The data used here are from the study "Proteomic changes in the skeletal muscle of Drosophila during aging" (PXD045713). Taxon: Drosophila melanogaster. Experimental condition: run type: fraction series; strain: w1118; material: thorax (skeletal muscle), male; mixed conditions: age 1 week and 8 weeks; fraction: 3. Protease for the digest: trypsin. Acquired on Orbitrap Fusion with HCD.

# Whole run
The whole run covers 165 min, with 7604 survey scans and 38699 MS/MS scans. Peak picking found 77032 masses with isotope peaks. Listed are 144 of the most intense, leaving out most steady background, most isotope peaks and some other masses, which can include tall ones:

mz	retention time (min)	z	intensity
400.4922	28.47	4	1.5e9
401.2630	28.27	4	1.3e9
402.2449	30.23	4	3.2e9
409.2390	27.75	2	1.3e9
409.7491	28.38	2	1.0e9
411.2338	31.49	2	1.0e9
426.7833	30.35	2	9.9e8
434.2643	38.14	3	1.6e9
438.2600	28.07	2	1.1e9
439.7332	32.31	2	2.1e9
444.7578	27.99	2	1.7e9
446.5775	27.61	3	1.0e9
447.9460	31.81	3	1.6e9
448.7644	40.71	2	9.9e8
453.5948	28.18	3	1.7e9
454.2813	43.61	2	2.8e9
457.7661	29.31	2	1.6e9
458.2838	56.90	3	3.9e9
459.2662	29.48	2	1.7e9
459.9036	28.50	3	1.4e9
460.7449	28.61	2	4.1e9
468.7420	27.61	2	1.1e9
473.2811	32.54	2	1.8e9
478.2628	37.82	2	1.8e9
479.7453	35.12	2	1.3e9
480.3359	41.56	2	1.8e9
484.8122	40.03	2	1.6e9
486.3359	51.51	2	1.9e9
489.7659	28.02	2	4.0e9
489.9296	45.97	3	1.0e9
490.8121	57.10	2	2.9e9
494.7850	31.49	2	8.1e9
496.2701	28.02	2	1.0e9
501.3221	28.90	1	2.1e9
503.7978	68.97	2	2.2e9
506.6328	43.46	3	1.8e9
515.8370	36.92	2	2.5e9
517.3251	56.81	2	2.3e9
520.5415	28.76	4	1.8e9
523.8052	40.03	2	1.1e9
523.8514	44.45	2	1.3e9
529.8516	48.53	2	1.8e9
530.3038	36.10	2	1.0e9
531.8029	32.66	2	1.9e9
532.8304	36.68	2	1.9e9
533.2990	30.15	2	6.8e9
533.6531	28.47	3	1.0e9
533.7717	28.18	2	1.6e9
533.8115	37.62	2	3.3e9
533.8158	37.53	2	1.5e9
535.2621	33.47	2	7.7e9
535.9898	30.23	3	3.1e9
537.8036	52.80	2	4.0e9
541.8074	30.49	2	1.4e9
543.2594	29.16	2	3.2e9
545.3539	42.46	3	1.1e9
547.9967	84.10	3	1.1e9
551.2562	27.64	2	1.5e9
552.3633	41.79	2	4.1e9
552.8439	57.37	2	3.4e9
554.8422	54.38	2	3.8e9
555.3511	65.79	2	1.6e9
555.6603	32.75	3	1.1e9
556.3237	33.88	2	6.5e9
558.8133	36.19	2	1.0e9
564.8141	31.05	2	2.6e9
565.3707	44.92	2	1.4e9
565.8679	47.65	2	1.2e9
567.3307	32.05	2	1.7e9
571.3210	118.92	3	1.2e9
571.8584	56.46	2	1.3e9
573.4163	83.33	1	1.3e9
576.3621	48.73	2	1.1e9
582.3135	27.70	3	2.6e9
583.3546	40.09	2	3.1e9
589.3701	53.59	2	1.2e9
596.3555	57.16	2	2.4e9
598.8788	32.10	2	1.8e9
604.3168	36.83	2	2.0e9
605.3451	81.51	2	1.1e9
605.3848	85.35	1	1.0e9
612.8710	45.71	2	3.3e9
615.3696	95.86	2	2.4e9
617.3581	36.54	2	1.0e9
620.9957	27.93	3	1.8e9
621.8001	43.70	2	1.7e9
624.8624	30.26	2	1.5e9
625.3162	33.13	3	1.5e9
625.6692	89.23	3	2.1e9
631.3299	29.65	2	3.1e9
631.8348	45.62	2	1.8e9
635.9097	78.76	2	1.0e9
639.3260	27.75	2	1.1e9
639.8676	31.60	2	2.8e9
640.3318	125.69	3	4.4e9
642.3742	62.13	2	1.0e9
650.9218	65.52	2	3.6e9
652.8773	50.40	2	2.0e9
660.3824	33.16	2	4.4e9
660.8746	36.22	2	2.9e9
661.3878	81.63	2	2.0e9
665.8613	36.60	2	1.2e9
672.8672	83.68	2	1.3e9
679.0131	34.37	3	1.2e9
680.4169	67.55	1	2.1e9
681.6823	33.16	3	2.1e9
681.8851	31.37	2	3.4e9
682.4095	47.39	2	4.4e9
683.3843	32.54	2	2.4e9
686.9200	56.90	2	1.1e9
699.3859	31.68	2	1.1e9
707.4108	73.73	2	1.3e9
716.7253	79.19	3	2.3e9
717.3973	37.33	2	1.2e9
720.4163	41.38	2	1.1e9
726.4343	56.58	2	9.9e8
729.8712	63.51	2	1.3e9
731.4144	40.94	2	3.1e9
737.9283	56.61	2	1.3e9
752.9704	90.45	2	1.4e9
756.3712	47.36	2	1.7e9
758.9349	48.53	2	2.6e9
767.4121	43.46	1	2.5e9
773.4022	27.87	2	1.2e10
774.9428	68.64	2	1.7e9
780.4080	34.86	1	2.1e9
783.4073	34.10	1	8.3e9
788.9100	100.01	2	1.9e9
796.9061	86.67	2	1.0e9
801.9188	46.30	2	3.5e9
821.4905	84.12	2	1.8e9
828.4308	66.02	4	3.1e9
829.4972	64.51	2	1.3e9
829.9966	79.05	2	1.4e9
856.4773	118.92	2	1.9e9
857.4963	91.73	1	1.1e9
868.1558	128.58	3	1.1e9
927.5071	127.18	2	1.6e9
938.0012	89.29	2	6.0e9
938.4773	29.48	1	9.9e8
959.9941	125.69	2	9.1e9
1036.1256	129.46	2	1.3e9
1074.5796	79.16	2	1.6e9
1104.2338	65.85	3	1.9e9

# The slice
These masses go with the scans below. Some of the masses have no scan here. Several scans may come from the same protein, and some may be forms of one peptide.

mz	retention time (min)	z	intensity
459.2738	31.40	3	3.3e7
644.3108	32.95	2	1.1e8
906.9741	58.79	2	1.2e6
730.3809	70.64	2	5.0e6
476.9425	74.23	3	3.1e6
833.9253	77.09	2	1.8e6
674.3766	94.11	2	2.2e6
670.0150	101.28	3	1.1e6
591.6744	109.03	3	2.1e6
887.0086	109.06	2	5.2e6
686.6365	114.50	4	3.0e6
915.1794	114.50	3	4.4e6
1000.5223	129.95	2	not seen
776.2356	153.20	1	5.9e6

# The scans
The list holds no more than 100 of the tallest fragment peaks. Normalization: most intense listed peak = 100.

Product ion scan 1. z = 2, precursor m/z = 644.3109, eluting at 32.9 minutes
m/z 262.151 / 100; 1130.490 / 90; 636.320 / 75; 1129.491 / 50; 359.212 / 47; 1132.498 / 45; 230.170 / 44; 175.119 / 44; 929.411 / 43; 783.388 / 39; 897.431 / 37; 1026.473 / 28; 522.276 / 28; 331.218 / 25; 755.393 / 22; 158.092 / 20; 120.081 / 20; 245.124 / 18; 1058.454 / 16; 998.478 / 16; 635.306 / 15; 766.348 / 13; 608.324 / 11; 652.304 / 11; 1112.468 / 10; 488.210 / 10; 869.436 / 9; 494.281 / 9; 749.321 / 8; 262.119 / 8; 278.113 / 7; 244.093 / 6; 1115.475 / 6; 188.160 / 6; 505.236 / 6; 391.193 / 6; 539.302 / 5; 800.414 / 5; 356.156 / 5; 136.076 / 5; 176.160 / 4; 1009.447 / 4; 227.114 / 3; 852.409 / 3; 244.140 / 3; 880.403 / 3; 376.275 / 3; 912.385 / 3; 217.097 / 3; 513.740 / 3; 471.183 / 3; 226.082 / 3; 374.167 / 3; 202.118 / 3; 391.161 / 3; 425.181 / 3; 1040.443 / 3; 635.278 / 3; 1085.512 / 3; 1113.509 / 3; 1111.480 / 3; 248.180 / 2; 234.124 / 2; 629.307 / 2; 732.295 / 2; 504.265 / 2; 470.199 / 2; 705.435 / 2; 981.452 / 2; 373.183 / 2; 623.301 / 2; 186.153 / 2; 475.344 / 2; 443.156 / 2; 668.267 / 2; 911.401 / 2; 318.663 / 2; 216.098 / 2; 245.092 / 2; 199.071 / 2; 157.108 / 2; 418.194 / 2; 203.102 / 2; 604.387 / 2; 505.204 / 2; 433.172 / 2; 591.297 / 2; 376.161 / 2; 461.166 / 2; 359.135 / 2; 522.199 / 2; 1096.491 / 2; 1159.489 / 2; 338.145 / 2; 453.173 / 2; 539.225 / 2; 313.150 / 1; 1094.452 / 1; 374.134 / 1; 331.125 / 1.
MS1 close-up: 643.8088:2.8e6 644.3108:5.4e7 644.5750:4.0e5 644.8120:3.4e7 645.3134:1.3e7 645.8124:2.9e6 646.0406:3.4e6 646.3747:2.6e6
Peak labels:
y1: 175.119
y2: 262.151
y3: 391.193
y4: 505.236
y5: 652.304
y6: 766.348
y7: 929.411
b1: 359.212
b2: 522.276
b3: 636.320
b4: 783.388
b5: 897.431
b6: 1026.473
b7: 1113.509
y1-H2O: 157.108
y1-NH3: 158.092
y2-H2O: 244.140
y2-NH3: 245.124
y3-H2O: 373.183
y3-NH3: 374.167
y4-NH3: 488.210
y5-NH3: 635.278
y6-NH3: 749.321
y7-H2O: 911.401
y7-NH3: 912.385
b2-H2O: 504.265
b5-NH3: 880.403
b6-NH3: 1009.447
a1: 331.218
a2: 494.281
a3: 608.324
a4: 755.393
a5: 869.436
a6: 998.478
a7: 1085.512
parent-H2O^2: 635.306
internal NE-CO: 216.098
internal NE-H2O: 226.082
internal NF-CO: 234.124
internal NE: 244.093
internal NF: 262.119
internal YN: 278.113
internal NES: 331.125
internal NFN: 376.161
internal FNE: 391.161
internal YNF: 425.181
internal NFNE: 505.204
internal YNFN: 539.225
immonium F: 120.081
immonium Y: 136.076
tag ion: 230.170
Top candidate: [TMT6plex]-EYNFNESR (very strong)
Protein: Glutathione S transferase O3 (GstO3, Q9VSL2)

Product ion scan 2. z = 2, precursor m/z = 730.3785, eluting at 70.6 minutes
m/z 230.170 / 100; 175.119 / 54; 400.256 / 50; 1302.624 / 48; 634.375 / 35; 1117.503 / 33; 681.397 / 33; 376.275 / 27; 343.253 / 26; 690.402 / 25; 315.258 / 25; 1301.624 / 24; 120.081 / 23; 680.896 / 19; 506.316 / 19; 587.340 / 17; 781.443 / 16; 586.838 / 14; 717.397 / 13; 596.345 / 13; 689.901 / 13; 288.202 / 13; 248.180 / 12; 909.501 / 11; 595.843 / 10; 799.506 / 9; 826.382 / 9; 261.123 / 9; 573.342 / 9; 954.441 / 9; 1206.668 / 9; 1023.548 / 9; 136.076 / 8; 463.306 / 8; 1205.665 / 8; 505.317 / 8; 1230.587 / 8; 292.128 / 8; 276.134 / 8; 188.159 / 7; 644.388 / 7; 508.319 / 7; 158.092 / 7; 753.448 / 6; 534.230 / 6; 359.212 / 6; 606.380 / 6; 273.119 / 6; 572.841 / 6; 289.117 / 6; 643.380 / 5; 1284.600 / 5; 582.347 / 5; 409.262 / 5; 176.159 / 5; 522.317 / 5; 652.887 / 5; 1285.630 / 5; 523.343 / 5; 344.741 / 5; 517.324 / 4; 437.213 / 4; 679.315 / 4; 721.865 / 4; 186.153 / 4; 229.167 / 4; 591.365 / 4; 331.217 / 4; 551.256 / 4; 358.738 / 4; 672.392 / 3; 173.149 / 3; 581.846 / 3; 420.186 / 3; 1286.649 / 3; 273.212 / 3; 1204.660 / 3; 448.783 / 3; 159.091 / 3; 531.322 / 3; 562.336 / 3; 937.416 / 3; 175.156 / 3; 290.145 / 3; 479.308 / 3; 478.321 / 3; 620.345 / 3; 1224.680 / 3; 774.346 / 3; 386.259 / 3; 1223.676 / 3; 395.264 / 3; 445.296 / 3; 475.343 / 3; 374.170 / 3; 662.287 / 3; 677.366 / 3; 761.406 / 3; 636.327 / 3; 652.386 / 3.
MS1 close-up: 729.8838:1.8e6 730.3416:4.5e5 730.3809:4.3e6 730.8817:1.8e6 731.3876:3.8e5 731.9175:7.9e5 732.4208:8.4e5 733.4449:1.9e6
Peak labels:
y1: 175.119
y2: 290.145
y3: 437.213
y4: 551.256
y4^2: 276.134
y5: 679.315
y6: 826.382
y7: 954.441
y8: 1117.503
b1: 343.253
b2: 506.316
b3: 634.375
b4: 781.443
b5: 909.501
b6: 1023.548
b8: 1285.630
y1-NH3: 158.092
y2-NH3: 273.119
y3-NH3: 420.186
y4-NH3: 534.230
y5-NH3: 662.287
y7-NH3: 937.416
a1: 315.258
a2: 478.321
a3: 606.380
a4: 753.448
parent-NH3^2: 721.865
immonium F: 120.081
immonium Y: 136.076
tag ion: 230.170
Top candidate: [TMT6plex]-IYQFQNFDR (very strong)
Protein: Pre-rRNA-processing protein TSR1 homolog (Tsr1, Q9VP47)

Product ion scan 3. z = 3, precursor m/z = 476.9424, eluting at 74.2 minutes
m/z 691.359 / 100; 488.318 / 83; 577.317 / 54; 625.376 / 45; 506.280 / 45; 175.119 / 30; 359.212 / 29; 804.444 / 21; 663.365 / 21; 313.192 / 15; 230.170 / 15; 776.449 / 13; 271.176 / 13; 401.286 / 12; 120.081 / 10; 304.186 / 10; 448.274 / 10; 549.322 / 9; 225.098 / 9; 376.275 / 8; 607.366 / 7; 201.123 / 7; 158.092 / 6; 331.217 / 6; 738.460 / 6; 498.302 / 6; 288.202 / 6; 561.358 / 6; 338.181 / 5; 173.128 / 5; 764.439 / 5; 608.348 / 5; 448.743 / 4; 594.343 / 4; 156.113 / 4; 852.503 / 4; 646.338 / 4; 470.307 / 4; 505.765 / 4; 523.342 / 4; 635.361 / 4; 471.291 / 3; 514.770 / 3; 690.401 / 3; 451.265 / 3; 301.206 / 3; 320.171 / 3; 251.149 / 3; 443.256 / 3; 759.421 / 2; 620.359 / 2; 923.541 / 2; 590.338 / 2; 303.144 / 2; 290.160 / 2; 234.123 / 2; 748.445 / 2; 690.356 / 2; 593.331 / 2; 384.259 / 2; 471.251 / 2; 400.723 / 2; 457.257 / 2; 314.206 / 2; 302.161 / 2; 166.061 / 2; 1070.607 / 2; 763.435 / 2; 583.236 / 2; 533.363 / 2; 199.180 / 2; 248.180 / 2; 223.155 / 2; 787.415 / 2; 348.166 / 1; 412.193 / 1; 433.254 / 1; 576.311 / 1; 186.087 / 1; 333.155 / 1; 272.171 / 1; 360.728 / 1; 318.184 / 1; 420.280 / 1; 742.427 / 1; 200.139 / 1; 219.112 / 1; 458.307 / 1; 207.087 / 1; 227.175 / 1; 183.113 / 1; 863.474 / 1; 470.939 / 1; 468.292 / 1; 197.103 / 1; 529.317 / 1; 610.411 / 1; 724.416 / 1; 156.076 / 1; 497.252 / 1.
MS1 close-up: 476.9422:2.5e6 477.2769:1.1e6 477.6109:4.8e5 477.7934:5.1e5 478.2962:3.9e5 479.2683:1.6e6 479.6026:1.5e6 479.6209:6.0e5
Peak labels:
y1: 175.119
y2: 288.202
y3: 401.286
y4: 488.318
y5: 625.376
y5^2: 313.192
y6: 738.460
y7: 852.503
y8: 923.541
y9: 1070.607
b1: 359.212
b2: 506.280
b3: 577.317
b4: 691.359
b5: 804.444
b6^2: 471.251
b7^2: 514.770
y1-NH3: 158.092
y2-NH3: 271.176
y3-NH3: 384.259
y4-H2O: 470.307
y4-NH3: 471.291
y5-H2O: 607.366
y5-NH3: 608.348
y5-H2O^2: 304.186
y6-H2O^2: 360.728
b5-NH3: 787.415
b7-H2O^2: 505.765
a1: 331.217
a3: 549.322
a4: 663.365
a5: 776.449
parent-H2O^3: 470.939
internal SL-CO: 173.128
internal SL-H2O: 183.113
internal AN: 186.087
internal HS-CO: 197.103
internal LL-CO: 199.180
internal SL: 201.123
internal HS-H2O: 207.087
internal FA: 219.112
internal LH-CO: 223.155
internal HS: 225.098
internal LL: 227.175
internal LH: 251.149
internal SLL: 314.206
internal LHS-H2O: 320.171
internal FAN: 333.155
internal LHS: 338.181
internal LHSL: 451.265
immonium F: 120.081
tag ion: 230.170
Top candidate: [TMT6plex]-EFANLHSLLR (very strong)
Protein: LD13361p (Snx27, Q9W486)

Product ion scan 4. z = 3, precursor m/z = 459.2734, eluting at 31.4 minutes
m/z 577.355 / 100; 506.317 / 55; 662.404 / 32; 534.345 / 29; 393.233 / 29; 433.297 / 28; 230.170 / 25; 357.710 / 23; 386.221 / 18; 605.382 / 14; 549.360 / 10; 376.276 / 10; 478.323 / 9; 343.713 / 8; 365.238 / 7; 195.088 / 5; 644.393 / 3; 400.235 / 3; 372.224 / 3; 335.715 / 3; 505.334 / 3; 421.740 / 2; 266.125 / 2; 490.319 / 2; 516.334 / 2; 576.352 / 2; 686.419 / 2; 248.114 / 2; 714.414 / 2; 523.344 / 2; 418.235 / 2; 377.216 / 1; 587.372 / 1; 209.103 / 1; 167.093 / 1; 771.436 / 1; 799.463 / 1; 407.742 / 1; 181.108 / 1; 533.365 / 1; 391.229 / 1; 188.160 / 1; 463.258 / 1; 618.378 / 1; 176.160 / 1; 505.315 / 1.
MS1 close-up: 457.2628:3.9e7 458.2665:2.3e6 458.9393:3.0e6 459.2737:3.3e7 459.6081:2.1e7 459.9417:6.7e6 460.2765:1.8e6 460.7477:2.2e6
Peak labels:
y1: 376.276
y2: 433.297
y3: 534.345
y4: 605.382
y5: 662.404
y6: 799.463
y6^2: 400.235
b1: 393.233
b2: 506.317
b3: 577.355
b4: 714.414
b4^2: 357.710
b5: 771.436
b5^2: 386.221
b6^2: 421.740
y3-H2O: 516.334
y4-H2O: 587.372
y5-H2O: 644.393
y6-H2O^2: 391.229
b5-H2O^2: 377.216
b7-H2O^2: 463.258
a1: 365.238
a2: 478.323
a3: 549.360
a4: 686.419
internal HG-CO: 167.093
internal AH-CO: 181.108
internal HG: 195.088
internal AH: 209.103
internal AHG: 266.125
tag ion: 230.170
Top candidate: [TMT6plex]-YLAHGATGK[TMT6plex] (very strong)
Protein: Argininosuccinate synthase (Ass, O97069)

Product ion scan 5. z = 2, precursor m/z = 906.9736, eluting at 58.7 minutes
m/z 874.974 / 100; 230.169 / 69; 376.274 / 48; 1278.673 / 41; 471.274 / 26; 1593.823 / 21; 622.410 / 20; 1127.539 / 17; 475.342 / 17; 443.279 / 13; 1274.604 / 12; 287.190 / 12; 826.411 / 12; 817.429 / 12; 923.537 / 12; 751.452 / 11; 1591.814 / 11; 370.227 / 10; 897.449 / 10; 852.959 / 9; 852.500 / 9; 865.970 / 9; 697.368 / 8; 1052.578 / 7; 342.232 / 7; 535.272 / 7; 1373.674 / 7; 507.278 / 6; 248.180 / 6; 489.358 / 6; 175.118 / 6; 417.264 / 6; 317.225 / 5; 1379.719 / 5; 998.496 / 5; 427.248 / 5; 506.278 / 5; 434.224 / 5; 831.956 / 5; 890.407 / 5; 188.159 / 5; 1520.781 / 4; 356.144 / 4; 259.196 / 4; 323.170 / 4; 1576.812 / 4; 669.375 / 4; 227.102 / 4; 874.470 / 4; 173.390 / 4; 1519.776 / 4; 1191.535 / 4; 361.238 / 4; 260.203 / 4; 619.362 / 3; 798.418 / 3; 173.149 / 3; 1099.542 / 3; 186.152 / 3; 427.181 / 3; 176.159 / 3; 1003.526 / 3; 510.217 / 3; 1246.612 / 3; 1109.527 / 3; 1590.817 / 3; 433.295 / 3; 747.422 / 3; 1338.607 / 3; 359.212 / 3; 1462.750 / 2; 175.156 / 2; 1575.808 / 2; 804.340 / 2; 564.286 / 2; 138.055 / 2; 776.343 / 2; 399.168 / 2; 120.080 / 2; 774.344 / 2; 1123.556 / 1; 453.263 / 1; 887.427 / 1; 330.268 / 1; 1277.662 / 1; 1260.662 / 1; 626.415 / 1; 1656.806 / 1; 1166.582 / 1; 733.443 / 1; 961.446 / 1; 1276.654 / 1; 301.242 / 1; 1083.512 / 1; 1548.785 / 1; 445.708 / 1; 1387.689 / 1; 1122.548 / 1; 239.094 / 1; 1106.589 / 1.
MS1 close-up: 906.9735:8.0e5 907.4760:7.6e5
Peak labels:
y1: 376.274
y2: 475.342
y3: 622.410
y4: 751.452
y5: 852.500
y6: 923.537
y7: 1052.578
y9: 1278.673
y10: 1379.719
b1: 287.190
b2: 434.224
b3: 535.272
b6: 890.407
b7: 961.446
b9: 1191.535
b10: 1338.607
y4-H2O: 733.443
y6-H2O^2: 453.263
y9-H2O: 1260.662
y11-CH4SO: 1462.750
b2-CH4SO: 370.227
b3-CH4SO: 471.274
b5-CH4SO: 697.368
b6-CH4SO: 826.411
b7-CH4SO: 897.449
b8-CH4SO: 998.496
b9-CH4SO: 1127.539
b10-CH4SO: 1274.604
b11-CH4SO: 1373.674
a1: 259.196
a3: 507.278
parent-CH4SO^2: 874.974
internal PEE: 356.144
internal PEEA: 427.181
immonium F: 120.080
tag ion: 230.169
Top candidate: [TMT6plex]-GM[Oxidation]TPEEATEFVK[TMT6plex] (very strong)
Protein: SD19268p (Dmel\CG8778, A1Z934)

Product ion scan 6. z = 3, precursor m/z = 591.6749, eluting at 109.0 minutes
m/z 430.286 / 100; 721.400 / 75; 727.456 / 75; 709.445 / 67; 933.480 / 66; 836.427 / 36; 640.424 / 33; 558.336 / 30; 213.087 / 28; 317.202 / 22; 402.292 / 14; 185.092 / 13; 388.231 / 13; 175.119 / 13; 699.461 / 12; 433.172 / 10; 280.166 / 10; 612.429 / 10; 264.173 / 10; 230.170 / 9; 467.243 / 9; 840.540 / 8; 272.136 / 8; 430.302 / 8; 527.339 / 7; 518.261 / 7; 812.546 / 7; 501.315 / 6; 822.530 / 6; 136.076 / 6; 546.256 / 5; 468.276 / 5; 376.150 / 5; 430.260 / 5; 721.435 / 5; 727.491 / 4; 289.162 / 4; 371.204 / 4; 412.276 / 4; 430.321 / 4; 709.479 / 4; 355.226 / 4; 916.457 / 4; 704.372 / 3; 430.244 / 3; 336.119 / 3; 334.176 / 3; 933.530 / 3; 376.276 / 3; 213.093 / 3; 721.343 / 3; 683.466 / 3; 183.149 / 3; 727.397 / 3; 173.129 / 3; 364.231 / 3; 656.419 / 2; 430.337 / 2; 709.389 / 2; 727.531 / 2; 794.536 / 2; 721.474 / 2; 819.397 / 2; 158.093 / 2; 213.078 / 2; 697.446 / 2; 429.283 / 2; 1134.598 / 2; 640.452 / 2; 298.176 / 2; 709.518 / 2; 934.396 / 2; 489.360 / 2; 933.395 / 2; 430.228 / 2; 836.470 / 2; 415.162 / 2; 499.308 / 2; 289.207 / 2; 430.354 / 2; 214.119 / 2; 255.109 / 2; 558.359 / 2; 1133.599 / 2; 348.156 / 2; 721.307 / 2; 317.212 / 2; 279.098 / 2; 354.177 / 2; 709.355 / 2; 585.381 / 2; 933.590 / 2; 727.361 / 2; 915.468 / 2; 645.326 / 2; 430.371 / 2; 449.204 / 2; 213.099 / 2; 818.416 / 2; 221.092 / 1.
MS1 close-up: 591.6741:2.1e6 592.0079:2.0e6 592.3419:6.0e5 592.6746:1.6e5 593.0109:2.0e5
Peak labels:
y1: 175.119
y2: 289.162
y3: 388.231
y4: 501.315
y5: 558.336
y6: 721.400
y7: 836.427
y8: 933.480
y8^2: 467.243
y10: 1133.599
b1: 317.202
b2: 430.286
b3: 527.339
b4: 640.424
b5: 727.456
b6: 840.540
y1-NH3: 158.093
y2-NH3: 272.136
y3-NH3: 371.204
y6-NH3: 704.372
y7-H2O: 818.416
y7-NH3: 819.397
y8-H2O: 915.468
y8-NH3: 916.457
b2-H2O: 412.276
b5-H2O: 709.445
b6-H2O: 822.530
a1: 289.207
a2: 402.292
a4: 612.429
a5: 699.461
a6: 812.546
internal PD-CO: 185.092
internal PD: 213.087
internal VN: 214.119
internal YG: 221.092
internal DY: 279.098
internal PIS-H2O: 280.166
internal PIS: 298.176
internal YGI: 334.176
internal DYG: 336.119
internal PDY: 376.150
internal PDYG: 433.172
internal DYGI: 449.204
internal PDYGI: 546.256
internal PDYGIV: 645.326
immonium Y: 136.076
tag ion: 230.170
y10 M+1: 1134.598
Top candidate: [TMT6plex]-SLPISIPDYGIVNR (very strong)
Protein: LD13361p (Snx27, Q9W486)

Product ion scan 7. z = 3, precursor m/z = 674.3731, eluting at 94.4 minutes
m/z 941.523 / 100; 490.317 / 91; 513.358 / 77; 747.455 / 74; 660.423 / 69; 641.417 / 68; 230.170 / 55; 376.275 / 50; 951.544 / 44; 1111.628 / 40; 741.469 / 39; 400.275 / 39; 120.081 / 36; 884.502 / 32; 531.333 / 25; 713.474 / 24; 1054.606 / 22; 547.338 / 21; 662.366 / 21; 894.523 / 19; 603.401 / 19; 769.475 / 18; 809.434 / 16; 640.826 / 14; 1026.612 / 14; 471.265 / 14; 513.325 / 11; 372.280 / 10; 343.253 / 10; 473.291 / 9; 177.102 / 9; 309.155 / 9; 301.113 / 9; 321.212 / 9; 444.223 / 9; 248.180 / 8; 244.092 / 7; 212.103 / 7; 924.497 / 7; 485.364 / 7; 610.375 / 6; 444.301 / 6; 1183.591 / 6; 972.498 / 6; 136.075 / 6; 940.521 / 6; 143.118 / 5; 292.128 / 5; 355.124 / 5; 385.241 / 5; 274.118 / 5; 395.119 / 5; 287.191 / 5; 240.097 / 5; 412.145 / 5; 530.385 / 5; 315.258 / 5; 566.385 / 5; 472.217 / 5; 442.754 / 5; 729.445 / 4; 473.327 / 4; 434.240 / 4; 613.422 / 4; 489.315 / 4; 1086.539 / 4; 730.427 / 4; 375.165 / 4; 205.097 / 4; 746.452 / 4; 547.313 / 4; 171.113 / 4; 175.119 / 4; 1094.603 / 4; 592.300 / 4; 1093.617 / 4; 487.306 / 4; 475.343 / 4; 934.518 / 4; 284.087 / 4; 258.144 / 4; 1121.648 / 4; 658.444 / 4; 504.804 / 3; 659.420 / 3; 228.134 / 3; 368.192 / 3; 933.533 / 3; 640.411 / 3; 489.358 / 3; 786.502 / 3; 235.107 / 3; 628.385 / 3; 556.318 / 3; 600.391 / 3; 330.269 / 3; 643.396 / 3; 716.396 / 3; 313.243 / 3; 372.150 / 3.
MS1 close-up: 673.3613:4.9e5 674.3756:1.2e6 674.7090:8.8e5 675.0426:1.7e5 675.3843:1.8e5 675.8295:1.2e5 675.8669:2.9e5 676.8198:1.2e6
Peak labels:
y1: 376.275
y2: 490.317
y3: 547.338
y4: 662.366
y5: 809.434
y6: 972.498
y7: 1086.539
y8: 1183.591
y8^2: 592.300
y9^2: 640.826
b1: 343.253
b2: 444.301
b3: 531.333
b4: 628.385
b5: 741.469
y2-NH3: 473.291
b3-H2O: 513.325
b4-H2O: 610.375
a1: 315.258
a4: 600.391
a5: 713.474
internal PPN: 309.155
internal PNY: 375.165
internal PPNY: 472.217
immonium F: 120.081
immonium Y: 136.075
tag ion: 230.170
Top candidate: [TMT6plex]-LTSPIPPNYFDGNK[TMT6plex] (very strong)
Protein: RE09008p (tartan/capricious-like, Q7JWP9)

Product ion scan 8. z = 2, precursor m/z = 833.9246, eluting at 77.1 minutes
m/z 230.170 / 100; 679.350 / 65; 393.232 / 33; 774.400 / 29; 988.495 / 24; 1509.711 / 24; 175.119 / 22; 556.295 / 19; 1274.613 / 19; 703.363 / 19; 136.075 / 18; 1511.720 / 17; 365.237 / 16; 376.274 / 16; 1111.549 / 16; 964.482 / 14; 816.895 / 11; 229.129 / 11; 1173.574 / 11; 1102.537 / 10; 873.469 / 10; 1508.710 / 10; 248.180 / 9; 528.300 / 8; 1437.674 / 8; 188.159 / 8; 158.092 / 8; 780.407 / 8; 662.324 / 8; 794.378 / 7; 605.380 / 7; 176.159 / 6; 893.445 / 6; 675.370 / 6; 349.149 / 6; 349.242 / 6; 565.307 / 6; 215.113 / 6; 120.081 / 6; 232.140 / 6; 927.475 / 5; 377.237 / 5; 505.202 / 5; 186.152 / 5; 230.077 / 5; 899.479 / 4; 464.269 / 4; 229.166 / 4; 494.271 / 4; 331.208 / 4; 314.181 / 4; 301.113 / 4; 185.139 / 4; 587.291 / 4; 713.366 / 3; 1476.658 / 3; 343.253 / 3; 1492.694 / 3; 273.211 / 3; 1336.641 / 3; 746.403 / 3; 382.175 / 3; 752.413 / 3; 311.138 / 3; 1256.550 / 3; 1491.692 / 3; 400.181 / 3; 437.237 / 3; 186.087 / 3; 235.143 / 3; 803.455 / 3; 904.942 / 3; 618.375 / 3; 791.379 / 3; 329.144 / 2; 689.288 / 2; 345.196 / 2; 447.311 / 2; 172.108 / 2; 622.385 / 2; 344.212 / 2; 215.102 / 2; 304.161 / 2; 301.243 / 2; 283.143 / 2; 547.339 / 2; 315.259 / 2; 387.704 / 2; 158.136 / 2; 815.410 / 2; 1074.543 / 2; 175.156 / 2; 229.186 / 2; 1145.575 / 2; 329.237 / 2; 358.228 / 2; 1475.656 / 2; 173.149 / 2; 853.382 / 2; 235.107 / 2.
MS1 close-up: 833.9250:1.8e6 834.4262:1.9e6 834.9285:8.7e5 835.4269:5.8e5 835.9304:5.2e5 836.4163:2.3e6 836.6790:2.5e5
Peak labels:
y1: 175.119
y2: 232.140
y3: 331.208
y4: 494.271
y5: 565.307
y6: 679.350
y7: 794.378
y8: 893.445
y9: 964.482
y10: 1111.549
y11: 1274.613
b1: 393.232
b2: 556.295
b3: 703.363
b4: 774.400
b5: 873.469
b6: 988.495
b7: 1102.537
b8: 1173.574
b9: 1336.641
y1-NH3: 158.092
y2-NH3: 215.113
y3-NH3: 314.181
y6-NH3: 662.324
a1: 365.237
a2: 528.300
a3: 675.370
a4: 746.403
a7: 1074.543
a8: 1145.575
internal NA: 186.087
internal VD: 215.102
internal DN: 230.077
internal AY: 235.107
internal YF-CO: 283.143
internal DNA: 301.113
internal YF: 311.138
internal VDN: 329.144
internal NAY: 349.149
internal YFA: 382.175
internal AVDN: 400.181
immonium F: 120.081
immonium Y: 136.075
tag ion: 230.170
Top candidate: [TMT6plex]-YYFAVDNAYVGR (very strong)
Protein: FI19812p1 (CG5484-RC, H8F4V3)

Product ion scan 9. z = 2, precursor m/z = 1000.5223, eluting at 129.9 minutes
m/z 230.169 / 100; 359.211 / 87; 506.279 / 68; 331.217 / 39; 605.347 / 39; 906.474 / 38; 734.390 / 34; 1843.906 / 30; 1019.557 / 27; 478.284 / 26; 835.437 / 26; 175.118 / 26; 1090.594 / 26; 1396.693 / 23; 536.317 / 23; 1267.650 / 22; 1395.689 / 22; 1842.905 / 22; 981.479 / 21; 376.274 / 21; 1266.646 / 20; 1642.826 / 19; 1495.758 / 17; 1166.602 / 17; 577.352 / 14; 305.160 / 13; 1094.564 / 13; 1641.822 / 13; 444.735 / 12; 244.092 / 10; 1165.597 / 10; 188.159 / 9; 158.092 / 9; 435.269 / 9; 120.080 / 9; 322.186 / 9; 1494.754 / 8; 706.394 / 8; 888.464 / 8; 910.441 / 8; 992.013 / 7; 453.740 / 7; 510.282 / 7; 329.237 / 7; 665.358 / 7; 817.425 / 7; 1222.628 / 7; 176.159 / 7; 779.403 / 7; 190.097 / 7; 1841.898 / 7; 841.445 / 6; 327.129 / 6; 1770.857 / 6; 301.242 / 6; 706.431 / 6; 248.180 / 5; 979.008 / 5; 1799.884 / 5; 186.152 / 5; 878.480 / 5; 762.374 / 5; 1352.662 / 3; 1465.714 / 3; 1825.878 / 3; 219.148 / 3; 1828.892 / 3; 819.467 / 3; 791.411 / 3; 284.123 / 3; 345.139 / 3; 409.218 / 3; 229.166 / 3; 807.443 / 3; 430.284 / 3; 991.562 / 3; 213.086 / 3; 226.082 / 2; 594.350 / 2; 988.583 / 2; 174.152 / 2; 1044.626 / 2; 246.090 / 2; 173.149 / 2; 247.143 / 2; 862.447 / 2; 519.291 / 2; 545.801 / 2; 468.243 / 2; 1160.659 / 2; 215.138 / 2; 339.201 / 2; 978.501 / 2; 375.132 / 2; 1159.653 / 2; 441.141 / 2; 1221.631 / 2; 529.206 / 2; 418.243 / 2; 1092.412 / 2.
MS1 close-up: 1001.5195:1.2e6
Peak labels:
y1: 175.118
y2: 322.186
y3: 435.269
y4: 536.317
y5: 665.358
y6: 779.403
y7: 910.441
y8: 981.479
y9: 1094.564
y10: 1165.597
y11: 1266.646
y12: 1395.689
y13: 1494.754
y14: 1641.822
b1: 359.211
b2: 506.279
b3: 605.347
b4: 734.390
b5: 835.437
b6: 906.474
b7: 1019.557
b8: 1090.594
b9: 1221.631
y1-NH3: 158.092
y2-NH3: 305.160
y3-NH3: 418.243
y4-NH3: 519.291
y6-NH3: 762.374
b5-H2O: 817.425
b6-H2O: 888.464
a1: 331.217
a2: 478.284
a3: 577.352
a4: 706.394
a5: 807.443
a6: 878.480
a7: 991.562
parent-NH3^2: 992.013
internal TL: 215.138
internal FV-CO: 219.148
internal NE-H2O: 226.082
internal NE: 244.092
internal MN: 246.090
internal FV: 247.143
internal NET-H2O: 327.129
internal NET: 345.139
internal MNE: 375.132
immonium F: 120.080
tag ion: 230.169
y11 M+1: 1267.650
y12 M+1: 1396.693
y14 M+1: 1642.826
Top candidate: [TMT6plex]-EFVETALAMNETLFR (very strong)
Protein: Polyadenylate-binding protein 2 (Pabp2, Q7KNF2)

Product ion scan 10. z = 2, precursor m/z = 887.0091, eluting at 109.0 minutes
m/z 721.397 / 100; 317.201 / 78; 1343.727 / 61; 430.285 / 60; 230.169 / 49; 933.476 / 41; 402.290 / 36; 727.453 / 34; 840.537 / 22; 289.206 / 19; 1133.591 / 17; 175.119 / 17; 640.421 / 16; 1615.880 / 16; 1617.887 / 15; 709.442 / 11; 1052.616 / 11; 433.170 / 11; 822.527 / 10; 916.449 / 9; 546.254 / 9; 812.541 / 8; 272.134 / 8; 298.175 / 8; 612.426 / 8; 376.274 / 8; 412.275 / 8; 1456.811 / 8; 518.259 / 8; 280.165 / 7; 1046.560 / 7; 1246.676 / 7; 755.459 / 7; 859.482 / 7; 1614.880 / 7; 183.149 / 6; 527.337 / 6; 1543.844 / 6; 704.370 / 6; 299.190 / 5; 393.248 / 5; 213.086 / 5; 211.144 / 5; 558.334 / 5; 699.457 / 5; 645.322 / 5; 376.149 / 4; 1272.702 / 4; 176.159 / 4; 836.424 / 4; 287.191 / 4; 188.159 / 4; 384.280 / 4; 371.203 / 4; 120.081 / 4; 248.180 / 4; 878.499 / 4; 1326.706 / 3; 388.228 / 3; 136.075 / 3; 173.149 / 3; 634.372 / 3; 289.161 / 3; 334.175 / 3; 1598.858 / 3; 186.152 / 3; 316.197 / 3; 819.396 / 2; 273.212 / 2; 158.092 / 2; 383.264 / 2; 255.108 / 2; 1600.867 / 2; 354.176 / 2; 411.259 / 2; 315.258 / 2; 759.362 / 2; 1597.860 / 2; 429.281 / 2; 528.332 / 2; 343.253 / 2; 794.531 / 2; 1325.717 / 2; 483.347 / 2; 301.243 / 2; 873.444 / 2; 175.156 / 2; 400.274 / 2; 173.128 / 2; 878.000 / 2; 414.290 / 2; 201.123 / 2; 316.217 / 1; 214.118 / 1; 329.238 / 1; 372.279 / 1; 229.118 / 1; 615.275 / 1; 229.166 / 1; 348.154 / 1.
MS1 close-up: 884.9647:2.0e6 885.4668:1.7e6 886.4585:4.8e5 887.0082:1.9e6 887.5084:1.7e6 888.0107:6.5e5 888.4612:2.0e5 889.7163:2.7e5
The same neutral mass as scan 6, in a different charge state and at about the same time. The peaks in common include that scan's y1, y2, y3, y5, y6, y7, y8 and y10.
Peak labels:
y1: 175.119
y2: 289.161
y3: 388.228
y5: 558.334
y6: 721.397
y7: 836.424
y8: 933.476
y9: 1046.560
y10: 1133.591
y11: 1246.676
y12: 1343.727
y13: 1456.811
b1: 317.201
b2: 430.285
b3: 527.337
b4: 640.421
b5: 727.453
b6: 840.537
b8: 1052.616
b10: 1272.702
y1-NH3: 158.092
y2-NH3: 272.134
y3-NH3: 371.203
y6-NH3: 704.370
y7-NH3: 819.396
y8-NH3: 916.449
y12-H2O: 1325.717
y12-NH3: 1326.706
b2-H2O: 412.275
b5-H2O: 709.442
b6-H2O: 822.527
a1: 289.206
a2: 402.290
a4: 612.426
a5: 699.457
a6: 812.541
parent-H2O^2: 878.000
parent-NH3^2: 878.499
internal IS-CO: 173.128
internal LP-CO: 183.149
internal IS: 201.123
internal LP: 211.144
internal PD: 213.086
internal VN: 214.118
internal PIS-H2O: 280.165
internal PIS: 298.175
internal YGI: 334.175
internal PDY: 376.149
internal LPIS: 411.259
internal PDYG: 433.170
internal PDYGI: 546.254
internal PDYGIV: 645.322
immonium Y: 136.075
tag ion: 230.169
Top candidate: [TMT6plex]-SLPISIPDYGIVNR (very strong)
Protein: LD13361p (Snx27, Q9W486)

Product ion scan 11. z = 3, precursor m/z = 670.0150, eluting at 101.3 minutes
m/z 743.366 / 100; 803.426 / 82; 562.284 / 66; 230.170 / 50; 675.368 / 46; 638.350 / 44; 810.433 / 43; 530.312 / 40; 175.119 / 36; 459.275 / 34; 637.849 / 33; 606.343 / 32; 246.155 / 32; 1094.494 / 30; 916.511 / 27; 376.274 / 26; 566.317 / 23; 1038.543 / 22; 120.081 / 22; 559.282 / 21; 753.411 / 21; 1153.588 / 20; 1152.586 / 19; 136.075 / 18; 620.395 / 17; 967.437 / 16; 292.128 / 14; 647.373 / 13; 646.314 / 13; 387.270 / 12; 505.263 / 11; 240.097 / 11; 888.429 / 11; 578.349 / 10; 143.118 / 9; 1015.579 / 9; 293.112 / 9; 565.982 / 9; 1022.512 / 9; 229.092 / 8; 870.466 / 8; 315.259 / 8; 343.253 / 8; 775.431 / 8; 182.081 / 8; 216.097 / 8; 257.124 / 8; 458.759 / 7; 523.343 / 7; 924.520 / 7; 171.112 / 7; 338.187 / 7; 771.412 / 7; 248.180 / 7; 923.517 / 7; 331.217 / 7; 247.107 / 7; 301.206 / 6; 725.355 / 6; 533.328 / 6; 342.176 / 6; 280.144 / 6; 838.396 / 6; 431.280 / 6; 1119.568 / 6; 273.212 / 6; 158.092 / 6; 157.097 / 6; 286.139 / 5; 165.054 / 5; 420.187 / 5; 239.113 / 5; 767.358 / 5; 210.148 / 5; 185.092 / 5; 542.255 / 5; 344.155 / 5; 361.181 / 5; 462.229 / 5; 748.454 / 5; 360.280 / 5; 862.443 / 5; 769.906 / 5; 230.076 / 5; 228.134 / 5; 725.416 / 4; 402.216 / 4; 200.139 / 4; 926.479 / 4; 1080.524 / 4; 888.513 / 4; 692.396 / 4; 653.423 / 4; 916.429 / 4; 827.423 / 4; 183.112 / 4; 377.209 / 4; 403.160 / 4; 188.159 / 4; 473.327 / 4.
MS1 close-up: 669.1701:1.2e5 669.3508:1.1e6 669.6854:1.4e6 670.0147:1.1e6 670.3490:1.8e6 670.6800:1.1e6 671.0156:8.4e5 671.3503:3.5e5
Peak labels:
y1: 175.119
y3: 361.181
y4: 462.229
y5: 559.282
y5^2: 280.144
y6: 646.314
y7: 743.366
b1: 331.217
b2: 459.275
b3: 606.343
b4: 753.411
b5: 810.433
b6: 923.517
b7: 1038.543
b8: 1152.586
y1-NH3: 158.092
y3-NH3: 344.155
y5-NH3: 542.255
y7-H2O: 725.355
a2: 431.280
a3: 578.349
a4: 725.416
internal GLD: 286.139
immonium F: 120.081
tag ion: 230.170
b6 M+1: 924.520
b8 M+1: 1153.588
Top candidate: [TMT6plex]-TQFFGLDNLPSPTADR (very strong)
Protein: Rho GTPase-activating protein 92B (RhoGAP92B, Q9VDS5)

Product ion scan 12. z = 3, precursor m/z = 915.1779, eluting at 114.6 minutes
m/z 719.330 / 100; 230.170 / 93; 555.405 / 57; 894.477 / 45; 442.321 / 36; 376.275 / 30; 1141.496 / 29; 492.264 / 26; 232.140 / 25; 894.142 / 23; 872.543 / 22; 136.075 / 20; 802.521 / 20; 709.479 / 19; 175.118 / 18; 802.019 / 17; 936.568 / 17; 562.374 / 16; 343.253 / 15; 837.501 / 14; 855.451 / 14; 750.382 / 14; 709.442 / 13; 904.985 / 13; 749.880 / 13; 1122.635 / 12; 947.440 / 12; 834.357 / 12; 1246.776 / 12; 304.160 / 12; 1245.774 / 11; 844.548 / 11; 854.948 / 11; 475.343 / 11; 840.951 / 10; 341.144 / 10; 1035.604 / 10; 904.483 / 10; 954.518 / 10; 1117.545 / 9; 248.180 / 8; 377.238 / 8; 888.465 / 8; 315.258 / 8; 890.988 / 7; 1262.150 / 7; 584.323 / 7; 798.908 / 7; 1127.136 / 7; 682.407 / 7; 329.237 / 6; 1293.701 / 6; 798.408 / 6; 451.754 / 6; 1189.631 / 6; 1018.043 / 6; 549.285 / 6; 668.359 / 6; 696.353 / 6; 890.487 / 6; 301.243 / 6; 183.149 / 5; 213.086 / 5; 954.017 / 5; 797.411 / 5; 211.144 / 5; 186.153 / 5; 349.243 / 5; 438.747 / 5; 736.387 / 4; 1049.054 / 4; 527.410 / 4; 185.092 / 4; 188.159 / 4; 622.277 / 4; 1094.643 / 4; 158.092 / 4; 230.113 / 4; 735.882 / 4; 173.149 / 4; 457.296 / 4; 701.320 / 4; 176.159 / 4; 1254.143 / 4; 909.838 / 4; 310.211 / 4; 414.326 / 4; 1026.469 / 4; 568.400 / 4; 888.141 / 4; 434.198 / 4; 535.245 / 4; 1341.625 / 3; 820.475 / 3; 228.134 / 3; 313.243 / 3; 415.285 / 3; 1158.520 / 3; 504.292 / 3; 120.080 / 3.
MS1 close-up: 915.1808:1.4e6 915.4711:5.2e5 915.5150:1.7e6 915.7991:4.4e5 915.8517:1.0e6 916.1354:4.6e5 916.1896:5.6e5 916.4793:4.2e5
Peak labels:
y1: 376.275
y2: 475.343
y3: 562.374
y4: 709.442
y5: 837.501
y6: 936.568
y9: 1245.774
y10^2: 802.019
b1: 377.238
b2: 492.264
b3: 549.285
b4: 696.353
b7: 1026.469
b8: 1141.496
b9^2: 749.880
b10^2: 798.408
b11^2: 854.948
b12^2: 904.483
b13^2: 954.017
b14^2: 1018.043
y5-NH3: 820.475
a1: 349.243
a4: 668.359
internal PLV: 310.211
internal K[TMT6plex]PL: 568.400
immonium F: 120.080
tag ion: 230.170
b9^2 M+1: 750.382
b10^2 M+1: 798.908
y10^2 M+1: 802.521
b11^2 M+1: 855.451
b12^2 M+1: 904.985
b13^2 M+1: 954.518
y9 M+1: 1246.776
Top candidate: [TMT6plex]-FDGFSNEDK[TMT6plex]PLVVQFSVK[TMT6plex] (very strong)
Protein: Calreticulin (Calr, P29413)

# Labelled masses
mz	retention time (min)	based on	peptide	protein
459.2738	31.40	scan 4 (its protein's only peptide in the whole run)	[TMT6plex]-YLAHGATGK[TMT6plex]	Ass (rests on one peptide)
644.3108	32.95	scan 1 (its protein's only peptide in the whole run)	[TMT6plex]-EYNFNESR	GstO3 (rests on one peptide)
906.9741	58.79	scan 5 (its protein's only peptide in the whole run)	[TMT6plex]-GM[Oxidation]TPEEATEFVK[TMT6plex]	SD19268p (A1Z934) (rests on one peptide)
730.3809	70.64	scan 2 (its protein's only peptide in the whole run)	[TMT6plex]-IYQFQNFDR	Tsr1 (rests on one peptide)
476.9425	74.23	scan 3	[TMT6plex]-EFANLHSLLR	Snx27
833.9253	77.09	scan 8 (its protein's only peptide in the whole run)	[TMT6plex]-YYFAVDNAYVGR	FI19812p1 (H8F4V3) (rests on one peptide)
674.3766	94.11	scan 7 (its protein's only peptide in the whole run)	[TMT6plex]-LTSPIPPNYFDGNK[TMT6plex]	tartan/capricious-like (rests on one peptide)
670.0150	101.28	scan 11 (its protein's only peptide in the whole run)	[TMT6plex]-TQFFGLDNLPSPTADR	RhoGAP92B (rests on one peptide)
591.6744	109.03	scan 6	[TMT6plex]-SLPISIPDYGIVNR	Snx27
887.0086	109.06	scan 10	[TMT6plex]-SLPISIPDYGIVNR	Snx27
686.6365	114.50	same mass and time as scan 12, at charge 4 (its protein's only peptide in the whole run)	[TMT6plex]-FDGFSNEDK[TMT6plex]PLVVQFSVK[TMT6plex]	Calr (rests on one peptide)
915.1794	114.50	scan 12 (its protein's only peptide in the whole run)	[TMT6plex]-FDGFSNEDK[TMT6plex]PLVVQFSVK[TMT6plex]	Calr (rests on one peptide)
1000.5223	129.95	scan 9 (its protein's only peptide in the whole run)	[TMT6plex]-EFVETALAMNETLFR	Pabp2 (rests on one peptide)
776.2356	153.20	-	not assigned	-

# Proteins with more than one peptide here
- Scans 3, 6 and 10: 2 peptides of LD13361p (Snx27, Q9W486). These scans cover residues 167-180 and 204-213 of its 531 residues.